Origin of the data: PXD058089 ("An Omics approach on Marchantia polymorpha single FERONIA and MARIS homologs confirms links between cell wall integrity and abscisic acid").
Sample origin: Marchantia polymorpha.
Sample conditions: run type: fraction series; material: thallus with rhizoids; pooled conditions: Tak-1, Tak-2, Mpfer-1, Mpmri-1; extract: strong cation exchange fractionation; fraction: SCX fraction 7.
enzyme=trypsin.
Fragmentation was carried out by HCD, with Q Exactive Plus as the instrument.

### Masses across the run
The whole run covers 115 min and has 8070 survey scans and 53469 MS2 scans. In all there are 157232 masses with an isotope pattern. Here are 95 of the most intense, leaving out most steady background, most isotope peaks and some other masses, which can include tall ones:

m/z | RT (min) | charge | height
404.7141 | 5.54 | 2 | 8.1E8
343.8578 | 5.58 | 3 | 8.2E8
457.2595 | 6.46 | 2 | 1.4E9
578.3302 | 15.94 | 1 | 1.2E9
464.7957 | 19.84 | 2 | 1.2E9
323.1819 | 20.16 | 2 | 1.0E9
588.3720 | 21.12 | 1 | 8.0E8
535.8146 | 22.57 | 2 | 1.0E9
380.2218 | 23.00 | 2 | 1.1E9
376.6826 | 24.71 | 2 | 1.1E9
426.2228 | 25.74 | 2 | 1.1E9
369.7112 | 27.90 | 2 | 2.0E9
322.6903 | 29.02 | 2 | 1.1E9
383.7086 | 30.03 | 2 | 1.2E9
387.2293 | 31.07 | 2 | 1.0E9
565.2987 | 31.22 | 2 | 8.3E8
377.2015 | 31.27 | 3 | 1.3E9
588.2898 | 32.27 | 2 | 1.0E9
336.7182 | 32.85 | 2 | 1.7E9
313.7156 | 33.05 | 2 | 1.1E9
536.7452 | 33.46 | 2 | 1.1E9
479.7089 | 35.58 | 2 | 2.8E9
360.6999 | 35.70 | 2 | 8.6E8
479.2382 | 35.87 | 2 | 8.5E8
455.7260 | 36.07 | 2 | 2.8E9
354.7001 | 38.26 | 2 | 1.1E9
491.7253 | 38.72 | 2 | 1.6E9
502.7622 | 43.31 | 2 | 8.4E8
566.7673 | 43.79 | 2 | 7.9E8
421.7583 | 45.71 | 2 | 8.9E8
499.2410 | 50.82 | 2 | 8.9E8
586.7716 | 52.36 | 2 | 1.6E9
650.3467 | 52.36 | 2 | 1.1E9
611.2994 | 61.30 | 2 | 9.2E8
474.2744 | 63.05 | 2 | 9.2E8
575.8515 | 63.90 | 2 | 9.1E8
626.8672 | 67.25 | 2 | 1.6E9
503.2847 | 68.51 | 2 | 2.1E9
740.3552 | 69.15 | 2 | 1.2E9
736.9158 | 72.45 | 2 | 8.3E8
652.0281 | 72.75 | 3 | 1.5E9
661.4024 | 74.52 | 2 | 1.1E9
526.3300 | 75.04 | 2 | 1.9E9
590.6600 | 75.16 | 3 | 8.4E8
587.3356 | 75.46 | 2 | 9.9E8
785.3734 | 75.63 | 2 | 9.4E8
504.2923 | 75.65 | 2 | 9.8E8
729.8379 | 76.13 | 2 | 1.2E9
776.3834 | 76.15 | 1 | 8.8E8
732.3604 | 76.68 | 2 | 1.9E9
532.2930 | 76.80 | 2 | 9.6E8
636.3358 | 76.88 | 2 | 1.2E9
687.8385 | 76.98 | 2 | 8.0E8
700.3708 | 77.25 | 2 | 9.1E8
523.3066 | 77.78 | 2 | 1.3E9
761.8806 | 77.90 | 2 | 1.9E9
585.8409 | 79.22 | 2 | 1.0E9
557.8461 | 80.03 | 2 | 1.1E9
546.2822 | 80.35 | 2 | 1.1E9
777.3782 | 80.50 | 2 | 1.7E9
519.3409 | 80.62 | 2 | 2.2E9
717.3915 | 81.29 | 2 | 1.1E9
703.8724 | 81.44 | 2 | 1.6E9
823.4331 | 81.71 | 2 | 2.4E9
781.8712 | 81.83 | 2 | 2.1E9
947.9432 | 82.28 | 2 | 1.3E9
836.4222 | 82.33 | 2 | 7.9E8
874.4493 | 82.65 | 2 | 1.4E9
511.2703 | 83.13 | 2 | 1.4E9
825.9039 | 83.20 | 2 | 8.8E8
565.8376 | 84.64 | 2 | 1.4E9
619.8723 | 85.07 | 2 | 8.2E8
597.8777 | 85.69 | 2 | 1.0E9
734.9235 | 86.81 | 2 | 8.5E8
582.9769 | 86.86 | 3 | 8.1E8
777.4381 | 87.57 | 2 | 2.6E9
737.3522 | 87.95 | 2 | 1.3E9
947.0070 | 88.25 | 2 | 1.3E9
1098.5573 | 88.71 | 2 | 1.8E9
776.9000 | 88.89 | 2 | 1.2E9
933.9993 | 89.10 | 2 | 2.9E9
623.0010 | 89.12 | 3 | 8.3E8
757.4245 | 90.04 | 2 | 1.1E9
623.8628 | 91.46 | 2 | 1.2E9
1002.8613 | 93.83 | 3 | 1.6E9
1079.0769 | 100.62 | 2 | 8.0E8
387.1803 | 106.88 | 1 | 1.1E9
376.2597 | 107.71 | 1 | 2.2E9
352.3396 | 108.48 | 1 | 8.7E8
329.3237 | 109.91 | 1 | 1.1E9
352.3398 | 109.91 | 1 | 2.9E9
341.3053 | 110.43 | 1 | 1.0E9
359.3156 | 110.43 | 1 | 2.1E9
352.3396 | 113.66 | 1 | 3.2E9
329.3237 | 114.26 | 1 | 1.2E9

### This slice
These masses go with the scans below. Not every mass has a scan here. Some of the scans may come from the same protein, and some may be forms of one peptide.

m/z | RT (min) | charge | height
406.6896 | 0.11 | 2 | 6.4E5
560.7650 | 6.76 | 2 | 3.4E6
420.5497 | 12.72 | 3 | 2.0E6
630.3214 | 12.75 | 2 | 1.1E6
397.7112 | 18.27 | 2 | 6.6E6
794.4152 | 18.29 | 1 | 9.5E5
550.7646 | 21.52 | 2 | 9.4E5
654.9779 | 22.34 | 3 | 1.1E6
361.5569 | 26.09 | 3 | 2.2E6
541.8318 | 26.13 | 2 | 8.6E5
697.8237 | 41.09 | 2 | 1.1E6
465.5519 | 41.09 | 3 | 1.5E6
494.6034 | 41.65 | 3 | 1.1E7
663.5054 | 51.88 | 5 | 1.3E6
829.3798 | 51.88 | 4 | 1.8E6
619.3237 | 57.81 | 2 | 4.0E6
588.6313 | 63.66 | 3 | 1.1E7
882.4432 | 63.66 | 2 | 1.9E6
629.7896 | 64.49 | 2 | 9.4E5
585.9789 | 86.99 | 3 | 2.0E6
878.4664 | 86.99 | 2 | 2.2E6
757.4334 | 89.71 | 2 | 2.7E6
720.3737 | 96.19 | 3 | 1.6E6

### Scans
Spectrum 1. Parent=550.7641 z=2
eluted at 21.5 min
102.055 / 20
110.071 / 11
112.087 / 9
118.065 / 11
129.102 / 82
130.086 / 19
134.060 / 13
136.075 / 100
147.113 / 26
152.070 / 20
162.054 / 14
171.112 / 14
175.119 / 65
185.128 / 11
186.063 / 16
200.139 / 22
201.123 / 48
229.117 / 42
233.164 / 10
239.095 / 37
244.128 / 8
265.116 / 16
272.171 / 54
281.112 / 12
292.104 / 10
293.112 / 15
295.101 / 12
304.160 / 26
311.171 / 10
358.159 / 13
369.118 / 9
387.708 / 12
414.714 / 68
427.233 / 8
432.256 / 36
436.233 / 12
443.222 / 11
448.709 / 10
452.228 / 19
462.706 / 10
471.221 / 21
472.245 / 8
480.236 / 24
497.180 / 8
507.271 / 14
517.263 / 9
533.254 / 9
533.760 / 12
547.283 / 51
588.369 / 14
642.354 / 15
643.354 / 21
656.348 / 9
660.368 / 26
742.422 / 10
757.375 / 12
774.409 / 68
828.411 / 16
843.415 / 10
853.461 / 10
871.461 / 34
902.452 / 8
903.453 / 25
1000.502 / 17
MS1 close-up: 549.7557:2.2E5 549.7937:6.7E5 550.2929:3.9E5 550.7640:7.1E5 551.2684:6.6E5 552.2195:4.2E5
Possible sequences: no confident match

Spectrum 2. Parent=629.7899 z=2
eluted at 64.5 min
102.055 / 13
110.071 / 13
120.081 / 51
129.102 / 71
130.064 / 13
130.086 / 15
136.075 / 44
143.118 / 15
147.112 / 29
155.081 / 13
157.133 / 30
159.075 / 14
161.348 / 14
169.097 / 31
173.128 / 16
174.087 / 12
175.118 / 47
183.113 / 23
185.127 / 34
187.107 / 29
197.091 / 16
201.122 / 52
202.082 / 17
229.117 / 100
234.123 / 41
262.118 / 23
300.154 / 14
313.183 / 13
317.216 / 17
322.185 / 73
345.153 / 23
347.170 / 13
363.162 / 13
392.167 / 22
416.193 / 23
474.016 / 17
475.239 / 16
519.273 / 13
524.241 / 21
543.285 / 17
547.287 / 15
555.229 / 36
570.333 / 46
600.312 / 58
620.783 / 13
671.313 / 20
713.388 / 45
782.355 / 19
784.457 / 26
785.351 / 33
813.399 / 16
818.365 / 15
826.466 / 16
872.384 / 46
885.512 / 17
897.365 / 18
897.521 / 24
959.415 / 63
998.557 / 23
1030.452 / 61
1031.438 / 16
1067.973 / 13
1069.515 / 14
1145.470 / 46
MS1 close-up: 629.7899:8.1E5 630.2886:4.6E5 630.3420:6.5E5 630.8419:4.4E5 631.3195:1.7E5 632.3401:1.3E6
Possible sequences:
- LDASSNFSDFR (firm)
Ion assignments: {"imm F": 120.081, "y1": 175.118, "a2": 201.122, "b2": 229.117, "b3": 300.154, "y2": 322.185, "y4": 524.241, "precursor-H2O++": 620.783, "y5": 671.313, "y6": 785.351, "y7": 872.384, "y8": 959.415, "y9": 1030.452, "y10": 1145.470}

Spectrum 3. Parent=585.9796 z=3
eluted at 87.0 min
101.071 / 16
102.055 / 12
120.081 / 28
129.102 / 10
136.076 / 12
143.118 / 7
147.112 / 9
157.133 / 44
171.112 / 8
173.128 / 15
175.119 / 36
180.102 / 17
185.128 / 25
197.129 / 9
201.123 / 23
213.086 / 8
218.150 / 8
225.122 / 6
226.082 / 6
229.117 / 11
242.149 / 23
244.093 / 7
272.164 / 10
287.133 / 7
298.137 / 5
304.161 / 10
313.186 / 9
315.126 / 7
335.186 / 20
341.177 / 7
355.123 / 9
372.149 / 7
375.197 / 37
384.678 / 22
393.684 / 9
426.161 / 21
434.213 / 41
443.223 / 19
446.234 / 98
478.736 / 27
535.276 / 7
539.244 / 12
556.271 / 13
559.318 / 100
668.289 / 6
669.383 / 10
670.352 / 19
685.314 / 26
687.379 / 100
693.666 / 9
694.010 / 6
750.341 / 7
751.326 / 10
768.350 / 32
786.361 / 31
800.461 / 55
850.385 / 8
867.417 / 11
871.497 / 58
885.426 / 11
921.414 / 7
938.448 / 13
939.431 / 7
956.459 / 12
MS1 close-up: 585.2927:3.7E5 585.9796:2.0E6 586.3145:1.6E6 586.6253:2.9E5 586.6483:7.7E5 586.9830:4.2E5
Possible sequences:
- QNEALETVALQLAAER (firm)
Ion assignments: {"a1": 101.071, "imm E": 102.055, "internal-VA-CO": 143.118, "internal-AL-CO": 157.133, "internal-VA": 171.112, "internal-TV-CO": 173.128, "y1": 175.119, "internal-AL": 185.128, "internal-TV": 201.123, "b2-NH3": 226.082, "internal-LQ": 242.149, "internal-NE": 244.093, "y2-NH3": 287.133, "y2": 304.161, "internal-ALQ": 313.186, "y6-H2O++": 335.186, "b3-NH3": 355.123, "b3": 372.149, "y3": 375.197, "b4-NH3": 426.161, "y4": 446.234, "b5-NH3": 539.244, "b5": 556.271, "y5": 559.318, "b6-NH3": 668.289, "y6-NH3": 670.352, "b6": 685.314, "y6": 687.379, "b7-H2O": 768.350, "b7": 786.361, "y7": 800.461, "b8-H2O": 867.417, "y8": 871.497, "b8": 885.426, "b9-H2O": 938.448, "b9-NH3": 939.431, "b9": 956.459}

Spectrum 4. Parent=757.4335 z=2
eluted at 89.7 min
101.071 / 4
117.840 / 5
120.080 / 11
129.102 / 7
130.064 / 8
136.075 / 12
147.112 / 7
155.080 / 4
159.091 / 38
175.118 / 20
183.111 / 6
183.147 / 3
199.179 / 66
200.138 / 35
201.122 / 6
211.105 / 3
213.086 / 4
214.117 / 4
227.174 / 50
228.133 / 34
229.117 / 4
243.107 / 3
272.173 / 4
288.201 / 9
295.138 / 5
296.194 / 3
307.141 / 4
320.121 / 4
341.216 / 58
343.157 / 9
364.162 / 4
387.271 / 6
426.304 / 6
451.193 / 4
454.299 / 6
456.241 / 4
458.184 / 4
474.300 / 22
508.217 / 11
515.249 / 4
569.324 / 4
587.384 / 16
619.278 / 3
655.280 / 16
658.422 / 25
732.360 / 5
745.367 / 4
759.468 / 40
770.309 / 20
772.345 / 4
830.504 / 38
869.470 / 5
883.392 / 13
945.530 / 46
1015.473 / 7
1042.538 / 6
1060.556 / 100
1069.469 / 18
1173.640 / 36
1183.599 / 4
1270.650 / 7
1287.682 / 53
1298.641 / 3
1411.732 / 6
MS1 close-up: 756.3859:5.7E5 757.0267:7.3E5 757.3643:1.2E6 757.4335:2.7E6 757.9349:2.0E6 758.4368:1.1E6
Possible sequences:
- LLNLDDATALSVLR (firm)
Ion assignments: {"y1": 175.118, "internal-LS-H2O": 183.111, "a2": 199.179, "internal-LN-CO": 200.138, "internal-LS": 201.122, "b2": 227.174, "internal-LN": 228.133, "internal-LD": 229.117, "y2": 288.201, "b3": 341.216, "internal-NLD": 343.157, "y3": 387.271, "a4": 426.304, "b4": 454.299, "internal-LNLD": 456.241, "internal-NLDD": 458.184, "y4": 474.300, "b5": 569.324, "y5": 587.384, "y6": 658.422, "y7": 759.468, "y8": 830.504, "y9": 945.530, "y10-H2O": 1042.538, "y10": 1060.556, "y11": 1173.640, "y12-NH3": 1270.650, "y12": 1287.682}
Further peaks fit a co-eluting peptide: VNQYNLGPGASVWLDFGSGC[Carbamidomethyl]K/3 at m/z 757.03, with y1 147.112, b2 214.117, y2 307.141, y3 364.162, y4 451.193, y5 508.217, b5 619.278, y6 655.280, b6 732.360, y7 770.309, y8 883.392, y9 1069.469

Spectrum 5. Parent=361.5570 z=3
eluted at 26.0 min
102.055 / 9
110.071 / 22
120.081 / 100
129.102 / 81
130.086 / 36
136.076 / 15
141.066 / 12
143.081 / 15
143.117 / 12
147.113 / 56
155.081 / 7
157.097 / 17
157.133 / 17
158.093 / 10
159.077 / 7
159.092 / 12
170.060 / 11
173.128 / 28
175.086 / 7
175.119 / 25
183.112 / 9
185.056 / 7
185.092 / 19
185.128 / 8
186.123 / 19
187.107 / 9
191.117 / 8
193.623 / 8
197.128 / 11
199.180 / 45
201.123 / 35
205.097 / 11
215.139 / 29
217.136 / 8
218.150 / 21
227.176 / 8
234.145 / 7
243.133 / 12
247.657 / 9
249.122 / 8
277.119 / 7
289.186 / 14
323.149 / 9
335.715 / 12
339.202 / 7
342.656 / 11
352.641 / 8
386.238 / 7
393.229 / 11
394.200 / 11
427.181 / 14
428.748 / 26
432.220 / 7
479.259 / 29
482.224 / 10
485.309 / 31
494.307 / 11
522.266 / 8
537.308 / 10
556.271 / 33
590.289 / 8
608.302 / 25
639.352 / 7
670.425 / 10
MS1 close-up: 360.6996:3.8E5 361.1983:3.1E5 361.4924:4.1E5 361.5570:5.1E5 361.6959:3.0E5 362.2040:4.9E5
Possible sequences:
- LIADGKPVAAK (firm)
Ion assignments: {"y1-H2O": 129.102, "y1-NH3": 130.086, "y1": 147.113, "a2": 199.180, "y2-NH3": 201.123, "y2": 218.150, "b2": 227.176, "y3": 289.186, "y7++": 335.715, "b7-H2O++": 339.202, "y8++": 393.229, "y9++": 428.748, "y5": 485.309, "y7": 670.425}

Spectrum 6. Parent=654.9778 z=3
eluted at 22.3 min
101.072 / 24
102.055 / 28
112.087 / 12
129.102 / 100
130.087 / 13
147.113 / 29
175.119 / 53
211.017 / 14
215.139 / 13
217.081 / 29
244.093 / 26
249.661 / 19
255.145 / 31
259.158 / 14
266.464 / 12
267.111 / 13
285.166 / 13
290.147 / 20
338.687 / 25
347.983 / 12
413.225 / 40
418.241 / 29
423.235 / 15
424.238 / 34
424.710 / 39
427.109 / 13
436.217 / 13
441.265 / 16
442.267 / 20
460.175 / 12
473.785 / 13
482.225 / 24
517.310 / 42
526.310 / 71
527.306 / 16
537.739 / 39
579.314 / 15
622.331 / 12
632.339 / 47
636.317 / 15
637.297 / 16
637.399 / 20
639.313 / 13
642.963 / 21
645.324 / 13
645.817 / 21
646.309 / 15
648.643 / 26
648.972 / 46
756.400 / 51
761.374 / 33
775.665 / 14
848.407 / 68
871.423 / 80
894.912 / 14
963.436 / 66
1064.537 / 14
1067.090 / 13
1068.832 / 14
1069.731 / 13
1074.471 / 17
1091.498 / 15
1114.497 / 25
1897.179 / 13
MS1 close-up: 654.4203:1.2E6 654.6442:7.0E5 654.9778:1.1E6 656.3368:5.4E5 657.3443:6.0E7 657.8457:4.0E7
Possible sequences:
- RQQIETDQDSEDVKDR at M+1 (firm)
Ion assignments: {"imm Q": 101.072, "imm E": 102.055, "imm R-NH3": 112.087, "y1": 175.119, "internal-TD": 217.081, "internal-DQ": 244.093, "b4-NH3++": 255.145, "y4++": 259.158, "b2": 285.166, "y2": 290.147, "b3": 413.225, "y3": 418.241, "y7++": 424.710, "b7++": 436.217, "y8++": 482.225, "y4": 517.310, "b4": 526.310, "y9-NH3++": 537.739, "y5": 632.339, "precursor-H2O+++": 648.643, "precursor-NH3+++": 648.972, "b6": 756.400, "y6": 761.374, "y7": 848.407, "b7": 871.423, "y8": 963.436, "y9-NH3": 1074.471, "y9": 1091.498}

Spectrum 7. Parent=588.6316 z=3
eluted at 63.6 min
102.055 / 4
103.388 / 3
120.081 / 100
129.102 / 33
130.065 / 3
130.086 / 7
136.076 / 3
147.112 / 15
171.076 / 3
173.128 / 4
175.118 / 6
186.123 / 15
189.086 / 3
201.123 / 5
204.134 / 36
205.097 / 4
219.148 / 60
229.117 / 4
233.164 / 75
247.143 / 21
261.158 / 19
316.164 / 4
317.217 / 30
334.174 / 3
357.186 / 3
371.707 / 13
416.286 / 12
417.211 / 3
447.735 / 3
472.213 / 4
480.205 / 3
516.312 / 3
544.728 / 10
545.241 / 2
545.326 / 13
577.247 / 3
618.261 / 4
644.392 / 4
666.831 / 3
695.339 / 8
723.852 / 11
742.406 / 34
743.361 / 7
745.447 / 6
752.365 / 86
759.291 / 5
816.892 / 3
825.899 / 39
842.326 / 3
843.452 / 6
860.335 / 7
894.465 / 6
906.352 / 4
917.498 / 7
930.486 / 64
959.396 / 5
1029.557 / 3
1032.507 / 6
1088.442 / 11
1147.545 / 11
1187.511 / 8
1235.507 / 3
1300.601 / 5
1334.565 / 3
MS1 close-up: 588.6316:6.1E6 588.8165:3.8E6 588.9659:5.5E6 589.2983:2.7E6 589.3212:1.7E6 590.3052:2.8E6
Possible sequences:
- IFGGGGKDDGDTVEVLGK (firm)
Ion assignments: {"imm E": 102.055, "imm F": 120.081, "y1-H2O": 129.102, "y1-NH3": 130.086, "y1": 147.112, "internal-TV-CO": 173.128, "y2-H2O": 186.123, "internal-TV": 201.123, "y2": 204.134, "internal-FG": 205.097, "internal-VE": 229.117, "a2": 233.164, "b2": 261.158, "y3": 317.217, "b4-H2O": 357.186, "y4": 416.286, "y5": 545.326, "y6": 644.392, "y13++": 666.831, "y14++": 695.339, "y15++": 723.852, "y16-H2O++": 743.361, "y7": 745.447, "y16++": 752.365, "y17-H2O++": 816.892, "y17++": 825.899, "y8-NH3": 843.452, "y9": 917.498, "y10": 1032.507, "y11": 1147.545}
Further peaks fit a co-eluting peptide: FVSTPEVLER/2 at m/z 588.82, with y1 175.118, b2 247.143, b3 334.174, y4 516.312, y6 742.406, y8 930.486, y9 1029.557

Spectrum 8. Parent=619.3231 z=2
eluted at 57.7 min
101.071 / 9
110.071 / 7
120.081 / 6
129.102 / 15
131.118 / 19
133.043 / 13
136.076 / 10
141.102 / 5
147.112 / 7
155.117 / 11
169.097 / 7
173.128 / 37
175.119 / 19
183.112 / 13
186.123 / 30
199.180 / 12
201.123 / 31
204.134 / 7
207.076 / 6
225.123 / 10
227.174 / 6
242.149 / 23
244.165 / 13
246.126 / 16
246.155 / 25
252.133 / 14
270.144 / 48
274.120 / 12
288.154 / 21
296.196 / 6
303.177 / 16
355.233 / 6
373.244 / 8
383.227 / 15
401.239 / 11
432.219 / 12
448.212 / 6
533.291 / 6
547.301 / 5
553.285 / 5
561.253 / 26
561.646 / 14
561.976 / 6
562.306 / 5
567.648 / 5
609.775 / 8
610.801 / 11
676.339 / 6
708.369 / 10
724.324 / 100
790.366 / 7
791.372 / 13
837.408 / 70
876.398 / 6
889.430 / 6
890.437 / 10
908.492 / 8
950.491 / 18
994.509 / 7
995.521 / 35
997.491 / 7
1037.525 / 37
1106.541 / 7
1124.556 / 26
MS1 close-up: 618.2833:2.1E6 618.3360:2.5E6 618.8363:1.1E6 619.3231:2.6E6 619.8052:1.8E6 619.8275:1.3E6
Possible sequences:
- LSSLLYEEQR (firm)
Ion assignments: {"imm Q": 101.071, "imm Y": 136.076, "a2": 173.128, "y1": 175.119, "b2-H2O": 183.112, "internal-LL-CO": 199.180, "b2": 201.123, "internal-LL": 227.174, "b3-H2O": 270.144, "b3": 288.154, "y2": 303.177, "a4": 373.244, "b4-H2O": 383.227, "b4": 401.239, "y3": 432.219, "y5": 724.324, "y6": 837.408, "y7": 950.491, "y8": 1037.525, "y9-H2O": 1106.541, "y9": 1124.556}

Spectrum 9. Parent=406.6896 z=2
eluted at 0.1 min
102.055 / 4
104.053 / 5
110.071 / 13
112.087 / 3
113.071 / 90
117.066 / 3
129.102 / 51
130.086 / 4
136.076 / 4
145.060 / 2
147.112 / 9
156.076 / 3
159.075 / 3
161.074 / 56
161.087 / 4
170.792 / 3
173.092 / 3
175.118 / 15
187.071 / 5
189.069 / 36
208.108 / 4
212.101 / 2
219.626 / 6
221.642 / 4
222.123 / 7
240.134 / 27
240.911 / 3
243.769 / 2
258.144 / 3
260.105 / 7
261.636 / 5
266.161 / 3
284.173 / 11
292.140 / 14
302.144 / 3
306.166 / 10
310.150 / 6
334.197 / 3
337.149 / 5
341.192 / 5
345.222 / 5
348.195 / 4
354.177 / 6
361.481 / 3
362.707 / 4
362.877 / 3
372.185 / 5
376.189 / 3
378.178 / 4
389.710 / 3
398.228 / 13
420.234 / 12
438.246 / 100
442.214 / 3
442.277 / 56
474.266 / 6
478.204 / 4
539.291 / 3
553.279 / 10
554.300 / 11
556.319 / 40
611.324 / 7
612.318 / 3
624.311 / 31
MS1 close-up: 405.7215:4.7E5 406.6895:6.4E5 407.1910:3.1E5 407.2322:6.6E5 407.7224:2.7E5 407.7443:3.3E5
Possible sequences:
- GMADPGHK (firm)
Ion assignments: {"imm M": 104.053, "imm H": 110.071, "y1-H2O": 129.102, "y1-NH3": 130.086, "y1": 147.112, "a2": 161.074, "b2": 189.069, "y4++": 219.626, "b3": 260.105, "y2-H2O": 266.161, "y2": 284.173, "internal-PGH": 292.140, "y3": 341.192, "y7++": 378.178, "y4-H2O": 420.234, "y4": 438.246, "y5": 553.279, "y6": 624.311}

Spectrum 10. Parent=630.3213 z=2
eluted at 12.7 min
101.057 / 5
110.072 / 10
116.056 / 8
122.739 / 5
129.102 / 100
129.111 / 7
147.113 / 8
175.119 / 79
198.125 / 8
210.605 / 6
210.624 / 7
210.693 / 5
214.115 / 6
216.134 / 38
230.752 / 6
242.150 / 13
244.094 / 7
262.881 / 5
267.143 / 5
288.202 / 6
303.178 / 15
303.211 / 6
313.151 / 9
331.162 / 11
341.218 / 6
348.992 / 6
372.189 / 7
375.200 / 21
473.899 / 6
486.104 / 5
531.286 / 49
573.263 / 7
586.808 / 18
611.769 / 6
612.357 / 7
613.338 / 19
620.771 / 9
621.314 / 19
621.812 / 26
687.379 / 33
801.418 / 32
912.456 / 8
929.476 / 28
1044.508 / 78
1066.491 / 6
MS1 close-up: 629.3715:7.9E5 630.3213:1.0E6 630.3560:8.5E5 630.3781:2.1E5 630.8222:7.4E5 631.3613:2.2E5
Possible sequences:
- SKDQNGVGVAER (firm)
Ion assignments: {"y1": 175.119, "b2-H2O": 198.125, "b2": 216.134, "internal-DQ": 244.094, "b3-H2O": 313.151, "b3": 331.162, "internal-KDQ": 372.189, "y3": 375.200, "y5": 531.286, "b5": 573.263, "y11++": 586.808, "y6-H2O": 612.357, "y6-NH3": 613.338, "precursor-H2O++": 621.314, "precursor-NH3++": 621.812, "y7": 687.379, "y8": 801.418, "y9-NH3": 912.456, "y9": 929.476, "y10": 1044.508}

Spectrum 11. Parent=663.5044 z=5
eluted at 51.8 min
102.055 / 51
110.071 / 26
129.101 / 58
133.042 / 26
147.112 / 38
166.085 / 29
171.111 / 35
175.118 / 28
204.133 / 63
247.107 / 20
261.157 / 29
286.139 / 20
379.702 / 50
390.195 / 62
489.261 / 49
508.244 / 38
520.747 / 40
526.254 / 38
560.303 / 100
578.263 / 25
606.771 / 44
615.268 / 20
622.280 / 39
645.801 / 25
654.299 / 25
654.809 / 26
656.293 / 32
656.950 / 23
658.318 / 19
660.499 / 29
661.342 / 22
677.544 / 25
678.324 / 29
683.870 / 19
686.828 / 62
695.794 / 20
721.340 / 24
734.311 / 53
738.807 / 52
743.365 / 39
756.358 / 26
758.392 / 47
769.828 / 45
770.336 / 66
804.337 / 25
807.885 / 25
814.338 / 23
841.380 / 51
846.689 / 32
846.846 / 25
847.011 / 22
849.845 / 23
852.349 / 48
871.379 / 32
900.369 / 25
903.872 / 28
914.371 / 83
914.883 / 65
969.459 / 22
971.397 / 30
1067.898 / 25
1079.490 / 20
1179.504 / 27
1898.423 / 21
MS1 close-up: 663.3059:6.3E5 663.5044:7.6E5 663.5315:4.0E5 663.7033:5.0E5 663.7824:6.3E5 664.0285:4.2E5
Possible sequences:
- TSHSLPAEDREEDAC[Carbamidomethyl]ELGDKEANPTAVGEGK at M+1 (firm)
Ion assignments: {"imm E": 102.055, "imm H": 110.071, "y1-H2O": 129.101, "imm C(cam)": 133.042, "y1": 147.112, "y2": 204.133, "y8++": 379.702, "y4": 390.195, "y5": 489.261, "b5-H2O": 508.244, "b5": 526.254, "y6": 560.303, "y19+++": 654.299, "y13++": 658.318, "y7": 661.342, "y14-NH3++": 678.324, "y14++": 686.828, "b13++": 734.311, "y15++": 743.365, "y8": 758.392, "b14++": 769.828, "b14++ M+1": 770.336, "y16++": 807.885, "b22+++": 814.338, "b15++": 849.845, "b23+++": 852.349, "b16++": 914.371, "y22-NH3++": 1179.504}

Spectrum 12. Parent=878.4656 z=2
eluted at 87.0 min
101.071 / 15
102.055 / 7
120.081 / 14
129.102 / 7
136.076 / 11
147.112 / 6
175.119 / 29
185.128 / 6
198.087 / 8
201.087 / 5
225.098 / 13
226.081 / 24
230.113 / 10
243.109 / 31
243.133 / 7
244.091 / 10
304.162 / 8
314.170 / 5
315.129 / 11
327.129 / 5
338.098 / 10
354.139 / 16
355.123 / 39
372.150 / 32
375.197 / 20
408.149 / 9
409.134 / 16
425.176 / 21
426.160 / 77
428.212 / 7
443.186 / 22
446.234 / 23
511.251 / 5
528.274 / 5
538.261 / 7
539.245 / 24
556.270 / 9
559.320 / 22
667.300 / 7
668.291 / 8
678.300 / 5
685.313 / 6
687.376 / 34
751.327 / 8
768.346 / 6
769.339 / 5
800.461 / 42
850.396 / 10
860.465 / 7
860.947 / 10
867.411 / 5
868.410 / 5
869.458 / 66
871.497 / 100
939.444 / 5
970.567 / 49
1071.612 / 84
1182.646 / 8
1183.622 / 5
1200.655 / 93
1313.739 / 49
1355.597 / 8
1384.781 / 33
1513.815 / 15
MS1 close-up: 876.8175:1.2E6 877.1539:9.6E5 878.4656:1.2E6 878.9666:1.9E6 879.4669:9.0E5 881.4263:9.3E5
Same neutral mass as scan 3, at another charge and at about the same time. Shared peaks include that scan's y1, y2, y3, y4, y5, y6, y7 and y8.
Possible sequences:
- QNEALETVALQLAAER (firm)
Ion assignments: {"a1": 101.071, "imm E": 102.055, "y1": 175.119, "internal-AL": 185.128, "internal-EA": 201.087, "b2-H2O": 225.098, "b2-NH3": 226.081, "b2": 243.109, "internal-LE": 243.133, "internal-NE": 244.091, "y2": 304.162, "internal-EAL": 314.170, "internal-NEA": 315.129, "b3-H2O": 354.139, "b3-NH3": 355.123, "b3": 372.150, "y3": 375.197, "b4-H2O": 425.176, "b4-NH3": 426.160, "internal-NEAL": 428.212, "b4": 443.186, "y4": 446.234, "a5": 528.274, "b5-H2O": 538.261, "b5-NH3": 539.245, "b5": 556.270, "y5": 559.320, "b6-H2O": 667.300, "b6-NH3": 668.291, "b6": 685.313, "y6": 687.376, "b7-H2O": 768.346, "b7-NH3": 769.339, "y7": 800.461, "b8-H2O": 867.411, "b8-NH3": 868.410, "precursor-H2O++": 869.458, "y8": 871.497, "b9-NH3": 939.444, "y9": 970.567, "y10": 1071.612, "y11-H2O": 1182.646, "y11-NH3": 1183.622, "y11": 1200.655, "y12": 1313.739, "y13": 1384.781, "y14": 1513.815}

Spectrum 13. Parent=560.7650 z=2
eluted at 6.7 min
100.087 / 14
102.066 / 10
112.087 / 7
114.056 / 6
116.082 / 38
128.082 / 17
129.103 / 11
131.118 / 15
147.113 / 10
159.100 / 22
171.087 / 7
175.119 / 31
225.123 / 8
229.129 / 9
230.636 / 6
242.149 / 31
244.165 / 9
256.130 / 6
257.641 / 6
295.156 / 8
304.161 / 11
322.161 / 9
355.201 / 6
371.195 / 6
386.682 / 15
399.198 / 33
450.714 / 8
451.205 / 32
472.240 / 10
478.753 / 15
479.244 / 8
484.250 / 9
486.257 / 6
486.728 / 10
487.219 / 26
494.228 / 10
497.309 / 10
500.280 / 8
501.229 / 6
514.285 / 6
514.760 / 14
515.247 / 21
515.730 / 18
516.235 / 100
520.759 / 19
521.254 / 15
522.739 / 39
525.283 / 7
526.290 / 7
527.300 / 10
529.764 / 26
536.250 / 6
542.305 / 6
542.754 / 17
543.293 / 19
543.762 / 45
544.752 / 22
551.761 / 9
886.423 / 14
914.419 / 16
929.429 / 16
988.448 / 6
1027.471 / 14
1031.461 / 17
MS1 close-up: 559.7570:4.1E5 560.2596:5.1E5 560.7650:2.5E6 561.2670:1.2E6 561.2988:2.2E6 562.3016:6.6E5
Possible sequences: unassigned

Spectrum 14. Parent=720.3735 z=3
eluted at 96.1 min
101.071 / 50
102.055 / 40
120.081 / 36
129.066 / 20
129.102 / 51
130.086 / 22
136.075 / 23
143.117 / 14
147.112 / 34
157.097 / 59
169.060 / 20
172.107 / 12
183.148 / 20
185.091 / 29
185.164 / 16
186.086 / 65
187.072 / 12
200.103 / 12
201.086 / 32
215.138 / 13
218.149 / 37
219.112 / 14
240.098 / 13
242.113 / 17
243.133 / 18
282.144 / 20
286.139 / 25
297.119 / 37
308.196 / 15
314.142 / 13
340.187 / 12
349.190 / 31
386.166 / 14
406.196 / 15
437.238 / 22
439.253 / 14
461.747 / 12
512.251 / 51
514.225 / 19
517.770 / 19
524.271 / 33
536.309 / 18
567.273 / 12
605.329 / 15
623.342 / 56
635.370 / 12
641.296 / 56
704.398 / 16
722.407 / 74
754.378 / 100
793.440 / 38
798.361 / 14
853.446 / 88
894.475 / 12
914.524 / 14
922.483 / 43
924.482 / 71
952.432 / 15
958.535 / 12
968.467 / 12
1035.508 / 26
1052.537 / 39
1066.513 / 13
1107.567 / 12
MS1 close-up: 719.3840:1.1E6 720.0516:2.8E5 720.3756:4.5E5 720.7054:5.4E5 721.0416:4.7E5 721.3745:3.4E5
Possible sequences:
- SPPLEVVAEGQQAVLEYMAK (firm)
Ion assignments: {"imm Q": 101.071, "imm E": 102.055, "y1-H2O": 129.102, "y1-NH3": 130.086, "imm Y": 136.075, "y1": 147.112, "a2": 157.097, "internal-EG-H2O": 169.060, "internal-QA-CO": 172.107, "b2": 185.091, "internal-GQ": 186.086, "internal-EG": 187.072, "internal-QA": 200.103, "internal-AE": 201.086, "internal-LE-CO": 215.138, "y2": 218.149, "internal-LE": 243.133, "b3": 282.144, "internal-PPL": 308.196, "internal-PLE": 340.187, "y3": 349.190, "internal-AEGQ": 386.166, "internal-LEY": 406.196, "internal-PPLE": 437.238, "internal-PLEV": 439.253, "y4": 512.251, "y9-H2O++": 517.770, "b5": 524.271, "internal-PPLEV": 536.309, "b6-H2O": 605.329, "b6": 623.342, "internal-PPLEVV": 635.370, "y5": 641.296, "b7-H2O": 704.398, "b7": 722.407, "y6": 754.378, "b8": 793.440, "y7": 853.446, "b9": 922.483, "y8": 924.482, "y9-NH3": 1035.508, "y9": 1052.537, "b11": 1107.567}

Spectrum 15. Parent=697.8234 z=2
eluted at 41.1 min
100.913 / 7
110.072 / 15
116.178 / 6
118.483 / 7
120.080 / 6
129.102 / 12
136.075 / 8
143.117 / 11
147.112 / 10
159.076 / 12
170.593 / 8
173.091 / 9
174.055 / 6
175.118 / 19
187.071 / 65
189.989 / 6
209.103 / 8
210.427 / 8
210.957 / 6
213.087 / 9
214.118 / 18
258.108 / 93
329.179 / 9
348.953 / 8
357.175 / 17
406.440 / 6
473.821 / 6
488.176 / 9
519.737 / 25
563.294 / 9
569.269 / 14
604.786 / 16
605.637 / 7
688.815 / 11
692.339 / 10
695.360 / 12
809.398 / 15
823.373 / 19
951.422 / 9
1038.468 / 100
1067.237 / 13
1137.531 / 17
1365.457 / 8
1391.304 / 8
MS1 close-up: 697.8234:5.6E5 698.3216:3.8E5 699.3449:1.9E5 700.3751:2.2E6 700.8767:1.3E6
Possible sequences:
- DAAVSQMEEMRK (firm)
Ion assignments: {"y1-H2O": 129.102, "y1": 147.112, "a2": 159.076, "b2": 187.071, "b3": 258.108, "a4": 329.179, "b4": 357.175, "y8++": 519.737, "y4": 563.294, "y9++": 569.269, "y10++": 604.786, "precursor-H2O++": 688.815, "y5": 692.339, "y6": 823.373, "y7": 951.422, "y8": 1038.468, "y9": 1137.531}

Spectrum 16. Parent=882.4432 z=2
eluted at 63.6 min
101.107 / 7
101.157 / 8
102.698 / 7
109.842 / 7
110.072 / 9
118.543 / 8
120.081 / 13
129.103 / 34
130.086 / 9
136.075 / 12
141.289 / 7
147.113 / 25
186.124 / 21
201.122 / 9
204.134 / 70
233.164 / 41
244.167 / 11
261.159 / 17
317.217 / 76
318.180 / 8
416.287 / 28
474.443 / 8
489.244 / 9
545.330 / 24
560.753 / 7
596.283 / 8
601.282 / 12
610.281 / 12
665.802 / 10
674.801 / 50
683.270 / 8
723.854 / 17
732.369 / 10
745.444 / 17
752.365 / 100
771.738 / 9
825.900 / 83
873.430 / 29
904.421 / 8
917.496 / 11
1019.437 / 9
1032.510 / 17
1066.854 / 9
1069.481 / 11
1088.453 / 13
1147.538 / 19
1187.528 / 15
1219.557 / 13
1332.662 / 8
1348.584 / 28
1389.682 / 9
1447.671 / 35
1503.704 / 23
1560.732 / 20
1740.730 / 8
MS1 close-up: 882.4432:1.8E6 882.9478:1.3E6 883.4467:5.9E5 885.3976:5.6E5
The same neutral mass as scan 7, at another charge and at about the same time. Recurring here: scan 7's y5, y7, y9, y10, y11, y15++, y16++ and y17++.
Possible sequences:
- IFGGGGKDDGDTVEVLGK (firm)
Ion assignments: {"imm K": 101.107, "imm F": 120.081, "y1-H2O": 129.103, "y1-NH3": 130.086, "y1": 147.113, "y2-H2O": 186.124, "internal-TV": 201.122, "y2": 204.134, "a2": 233.164, "b2": 261.159, "y3": 317.217, "b3": 318.180, "y4": 416.287, "b6": 489.244, "y5": 545.330, "b12++": 560.753, "b13-H2O++": 601.282, "b13++": 610.281, "b14-H2O++": 665.802, "b14++": 674.801, "y15++": 723.854, "b8": 732.369, "y7": 745.444, "y16++": 752.365, "y17++": 825.900, "precursor-H2O++": 873.430, "b10": 904.421, "y9": 917.496, "b11": 1019.437, "y10": 1032.510, "y11": 1147.538, "b13": 1219.557, "y13": 1332.662, "b14": 1348.584, "y14": 1389.682, "b15": 1447.671, "y16": 1503.704, "b16": 1560.732}

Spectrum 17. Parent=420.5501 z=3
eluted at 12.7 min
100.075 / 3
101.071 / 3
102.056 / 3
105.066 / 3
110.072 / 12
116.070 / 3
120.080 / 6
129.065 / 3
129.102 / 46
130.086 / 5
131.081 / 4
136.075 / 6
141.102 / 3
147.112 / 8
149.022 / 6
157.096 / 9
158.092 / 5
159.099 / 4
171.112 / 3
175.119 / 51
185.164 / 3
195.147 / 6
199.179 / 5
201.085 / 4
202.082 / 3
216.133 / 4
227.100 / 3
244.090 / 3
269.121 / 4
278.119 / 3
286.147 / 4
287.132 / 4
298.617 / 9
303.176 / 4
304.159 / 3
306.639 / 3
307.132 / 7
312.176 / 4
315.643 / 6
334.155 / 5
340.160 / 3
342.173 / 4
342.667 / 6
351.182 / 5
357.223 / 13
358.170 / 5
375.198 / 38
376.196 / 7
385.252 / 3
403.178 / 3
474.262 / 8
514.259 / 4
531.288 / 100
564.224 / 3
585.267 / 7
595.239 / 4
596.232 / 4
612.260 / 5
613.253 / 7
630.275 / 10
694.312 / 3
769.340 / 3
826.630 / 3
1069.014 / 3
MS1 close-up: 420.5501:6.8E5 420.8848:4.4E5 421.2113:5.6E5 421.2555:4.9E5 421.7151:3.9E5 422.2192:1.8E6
The same neutral mass as scan 10, at another charge and at about the same time. Shared peaks include that scan's b2, y1, y3 and y5.
Possible sequences:
- SKDQNGVGVAER (firm)
Ion assignments: {"imm Q": 101.071, "imm E": 102.056, "internal-GV-CO": 129.102, "internal-GV": 157.096, "y1-NH3": 158.092, "internal-VA": 171.112, "y1": 175.119, "internal-AE": 201.085, "b2": 216.133, "internal-DQ": 244.090, "y2-H2O": 286.147, "b5++": 287.132, "y2": 304.159, "b6-H2O++": 306.639, "b6-NH3++": 307.132, "b6++": 315.643, "y3-NH3": 358.170, "y3": 375.198, "y4": 474.262, "y5-NH3": 514.259, "y5": 531.288, "b6-H2O": 612.260, "b6-NH3": 613.253, "b6": 630.275, "b8-NH3": 769.340}

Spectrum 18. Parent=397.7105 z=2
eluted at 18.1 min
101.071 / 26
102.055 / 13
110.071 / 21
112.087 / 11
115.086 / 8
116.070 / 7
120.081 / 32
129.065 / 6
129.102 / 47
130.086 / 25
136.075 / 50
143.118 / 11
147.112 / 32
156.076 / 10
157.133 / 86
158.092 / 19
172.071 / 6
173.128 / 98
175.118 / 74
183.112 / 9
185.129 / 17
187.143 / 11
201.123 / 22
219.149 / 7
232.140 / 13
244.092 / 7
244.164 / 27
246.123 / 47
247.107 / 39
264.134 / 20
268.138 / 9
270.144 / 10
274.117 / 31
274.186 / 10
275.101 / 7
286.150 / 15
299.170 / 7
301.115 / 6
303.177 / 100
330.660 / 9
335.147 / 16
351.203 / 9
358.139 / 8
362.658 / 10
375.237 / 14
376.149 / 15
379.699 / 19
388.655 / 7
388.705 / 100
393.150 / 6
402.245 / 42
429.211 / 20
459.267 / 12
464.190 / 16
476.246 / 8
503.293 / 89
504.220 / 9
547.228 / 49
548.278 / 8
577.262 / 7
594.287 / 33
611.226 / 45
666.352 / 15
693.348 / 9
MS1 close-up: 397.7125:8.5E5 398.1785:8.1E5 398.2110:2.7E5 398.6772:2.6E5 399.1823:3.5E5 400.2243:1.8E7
Possible sequences:
- QYTVGAR (good)
Ion assignments: {"a1": 101.071, "imm R-NH3": 112.087, "imm Y": 136.075, "y1-NH3": 158.092, "y1": 175.118, "a2": 264.134, "b2-H2O": 274.117, "b2-NH3": 275.101, "y3-NH3": 286.150, "y3": 303.177, "b3-NH3": 376.149, "precursor-H2O++": 388.705, "y4": 402.245, "y5": 503.293, "y6": 666.352}

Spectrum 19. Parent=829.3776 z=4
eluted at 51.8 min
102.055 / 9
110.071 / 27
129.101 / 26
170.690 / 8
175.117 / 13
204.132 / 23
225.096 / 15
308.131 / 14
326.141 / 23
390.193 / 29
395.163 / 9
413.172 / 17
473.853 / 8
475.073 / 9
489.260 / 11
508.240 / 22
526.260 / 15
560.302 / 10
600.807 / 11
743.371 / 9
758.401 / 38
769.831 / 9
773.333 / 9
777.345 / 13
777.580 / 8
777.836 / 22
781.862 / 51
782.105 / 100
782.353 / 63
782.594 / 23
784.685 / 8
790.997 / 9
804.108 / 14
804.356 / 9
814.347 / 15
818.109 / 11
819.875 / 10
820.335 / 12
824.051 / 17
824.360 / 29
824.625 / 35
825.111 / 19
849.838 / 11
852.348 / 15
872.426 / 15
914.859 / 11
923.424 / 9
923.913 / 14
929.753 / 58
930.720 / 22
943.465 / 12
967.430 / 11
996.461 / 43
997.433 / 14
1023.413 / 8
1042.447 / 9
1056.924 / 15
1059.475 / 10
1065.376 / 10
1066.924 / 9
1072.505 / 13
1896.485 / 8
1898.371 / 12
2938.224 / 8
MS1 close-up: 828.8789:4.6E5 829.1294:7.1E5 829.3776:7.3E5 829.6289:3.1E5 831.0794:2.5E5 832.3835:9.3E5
Possible sequences:
- TSHSLPAEDREEDAC[Carbamidomethyl]ELGDKEANPTAVGEGK at M+2 (good)
Ion assignments: {"imm E": 102.055, "imm H": 110.071, "y1-H2O": 129.101, "y2": 204.132, "internal-SH": 225.096, "b3-H2O": 308.131, "b3": 326.141, "y4": 390.193, "b4-H2O": 395.163, "b4": 413.172, "y5": 489.260, "b5-H2O": 508.240, "b5": 526.260, "y6": 560.302, "y12++": 600.807, "y15++": 743.371, "y8": 758.401, "b14++": 769.831, "b22+++": 814.347, "precursor-H2O++++": 824.360, "b15++": 849.838, "b23+++": 852.348, "y9": 872.426, "y18++": 923.424, "y10": 943.465, "y27+++": 967.430, "b19++": 1056.924, "y11": 1072.505}

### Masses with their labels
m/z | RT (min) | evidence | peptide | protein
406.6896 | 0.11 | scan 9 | GMADPGHK | Lipoxygenase (A0A176WF32)
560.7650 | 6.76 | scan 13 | unknown | -
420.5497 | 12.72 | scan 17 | SKDQNGVGVAER | tRNA (adenine(58)-N(1))-methyltransferase non-catalytic subunit TRM6 (A0A176W5C0)
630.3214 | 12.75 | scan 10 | SKDQNGVGVAER | tRNA (adenine(58)-N(1))-methyltransferase non-catalytic subunit TRM6 (A0A176W5C0)
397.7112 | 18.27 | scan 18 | QYTVGAR | Ribosomal RNA-processing protein 12-like conserved domain-containing protein (A0AAF6AU24)
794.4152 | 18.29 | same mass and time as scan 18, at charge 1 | QYTVGAR | Ribosomal RNA-processing protein 12-like conserved domain-containing protein (A0AAF6AU24)
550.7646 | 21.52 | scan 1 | unknown | -
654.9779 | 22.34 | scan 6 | RQQIETDQDSEDVKDR at M+1 | tRNA (adenine(58)-N(1))-methyltransferase non-catalytic subunit TRM6 (A0A176W5C0)
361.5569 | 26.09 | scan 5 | LIADGKPVAAK | Ribosomal RNA-processing protein 12-like conserved domain-containing protein (A0AAF6AU24)
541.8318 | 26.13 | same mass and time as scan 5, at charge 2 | LIADGKPVAAK | Ribosomal RNA-processing protein 12-like conserved domain-containing protein (A0AAF6AU24)
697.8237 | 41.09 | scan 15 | DAAVSQMEEMRK | Uncharacterized protein (A0AAF6BUS3)
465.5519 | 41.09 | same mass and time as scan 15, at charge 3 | DAAVSQMEEMRK | Uncharacterized protein (A0AAF6BUS3)
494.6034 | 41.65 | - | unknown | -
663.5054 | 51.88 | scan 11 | TSHSLPAEDREEDAC[Carbamidomethyl]ELGDKEANPTAVGEGK at M+1 | tRNA (adenine(58)-N(1))-methyltransferase non-catalytic subunit TRM6 (A0A176W5C0)
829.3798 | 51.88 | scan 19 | TSHSLPAEDREEDAC[Carbamidomethyl]ELGDKEANPTAVGEGK at M+2 | tRNA (adenine(58)-N(1))-methyltransferase non-catalytic subunit TRM6 (A0A176W5C0)
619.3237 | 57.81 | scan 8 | LSSLLYEEQR | Uncharacterized protein (A0AAF6BUS3)
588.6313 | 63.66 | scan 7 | IFGGGGKDDGDTVEVLGK | Lipoxygenase (A0A176WF32)
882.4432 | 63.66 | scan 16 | IFGGGGKDDGDTVEVLGK | Lipoxygenase (A0A176WF32)
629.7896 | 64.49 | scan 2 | LDASSNFSDFR | Uncharacterized protein (A0A176WK65)
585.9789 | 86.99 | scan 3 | QNEALETVALQLAAER | Uncharacterized protein (A0AAF6BUS3)
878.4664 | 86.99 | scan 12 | QNEALETVALQLAAER | Uncharacterized protein (A0AAF6BUS3)
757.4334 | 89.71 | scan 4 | LLNLDDATALSVLR | tRNA (adenine(58)-N(1))-methyltransferase non-catalytic subunit TRM6 (A0A176W5C0)
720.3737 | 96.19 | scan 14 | SPPLEVVAEGQQAVLEYMAK | Uncharacterized protein (A0A176WK65)

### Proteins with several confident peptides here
- Scans 2 and 14: 2 peptides of Uncharacterized protein (AXG93_1200s1160, A0A176WK65). These scans cover residues 306-316 and 363-382 of its 438 residues.
- Scans 3, 8, 12 and 15: 3 peptides of Uncharacterized protein (Mp_7g00530, A0AAF6BUS3). These scans cover residues 219-230, 294-309 and 321-330 of its 462 residues.
- Scans 4, 6, 10, 11, 17 and 19: 4 peptides of tRNA (adenine(58)-N(1))-methyltransferase non-catalytic subunit TRM6 (AXG93_4492s1180, A0A176W5C0). These scans cover residues 117-132, 284-297, 313-324 and 420-450 of its 569 residues.
- Scans 5 and 18: 2 peptides of Ribosomal RNA-processing protein 12-like conserved domain-containing protein (Mp_1g25050, A0AAF6AU24). These scans cover residues 500-506 and 528-538 of its 1306 residues.
- Scans 7, 9 and 16: 2 peptides of Lipoxygenase (AXG93_3943s1160, A0A176WF32). These scans cover residues 90-107 and 703-710 of its 953 residues.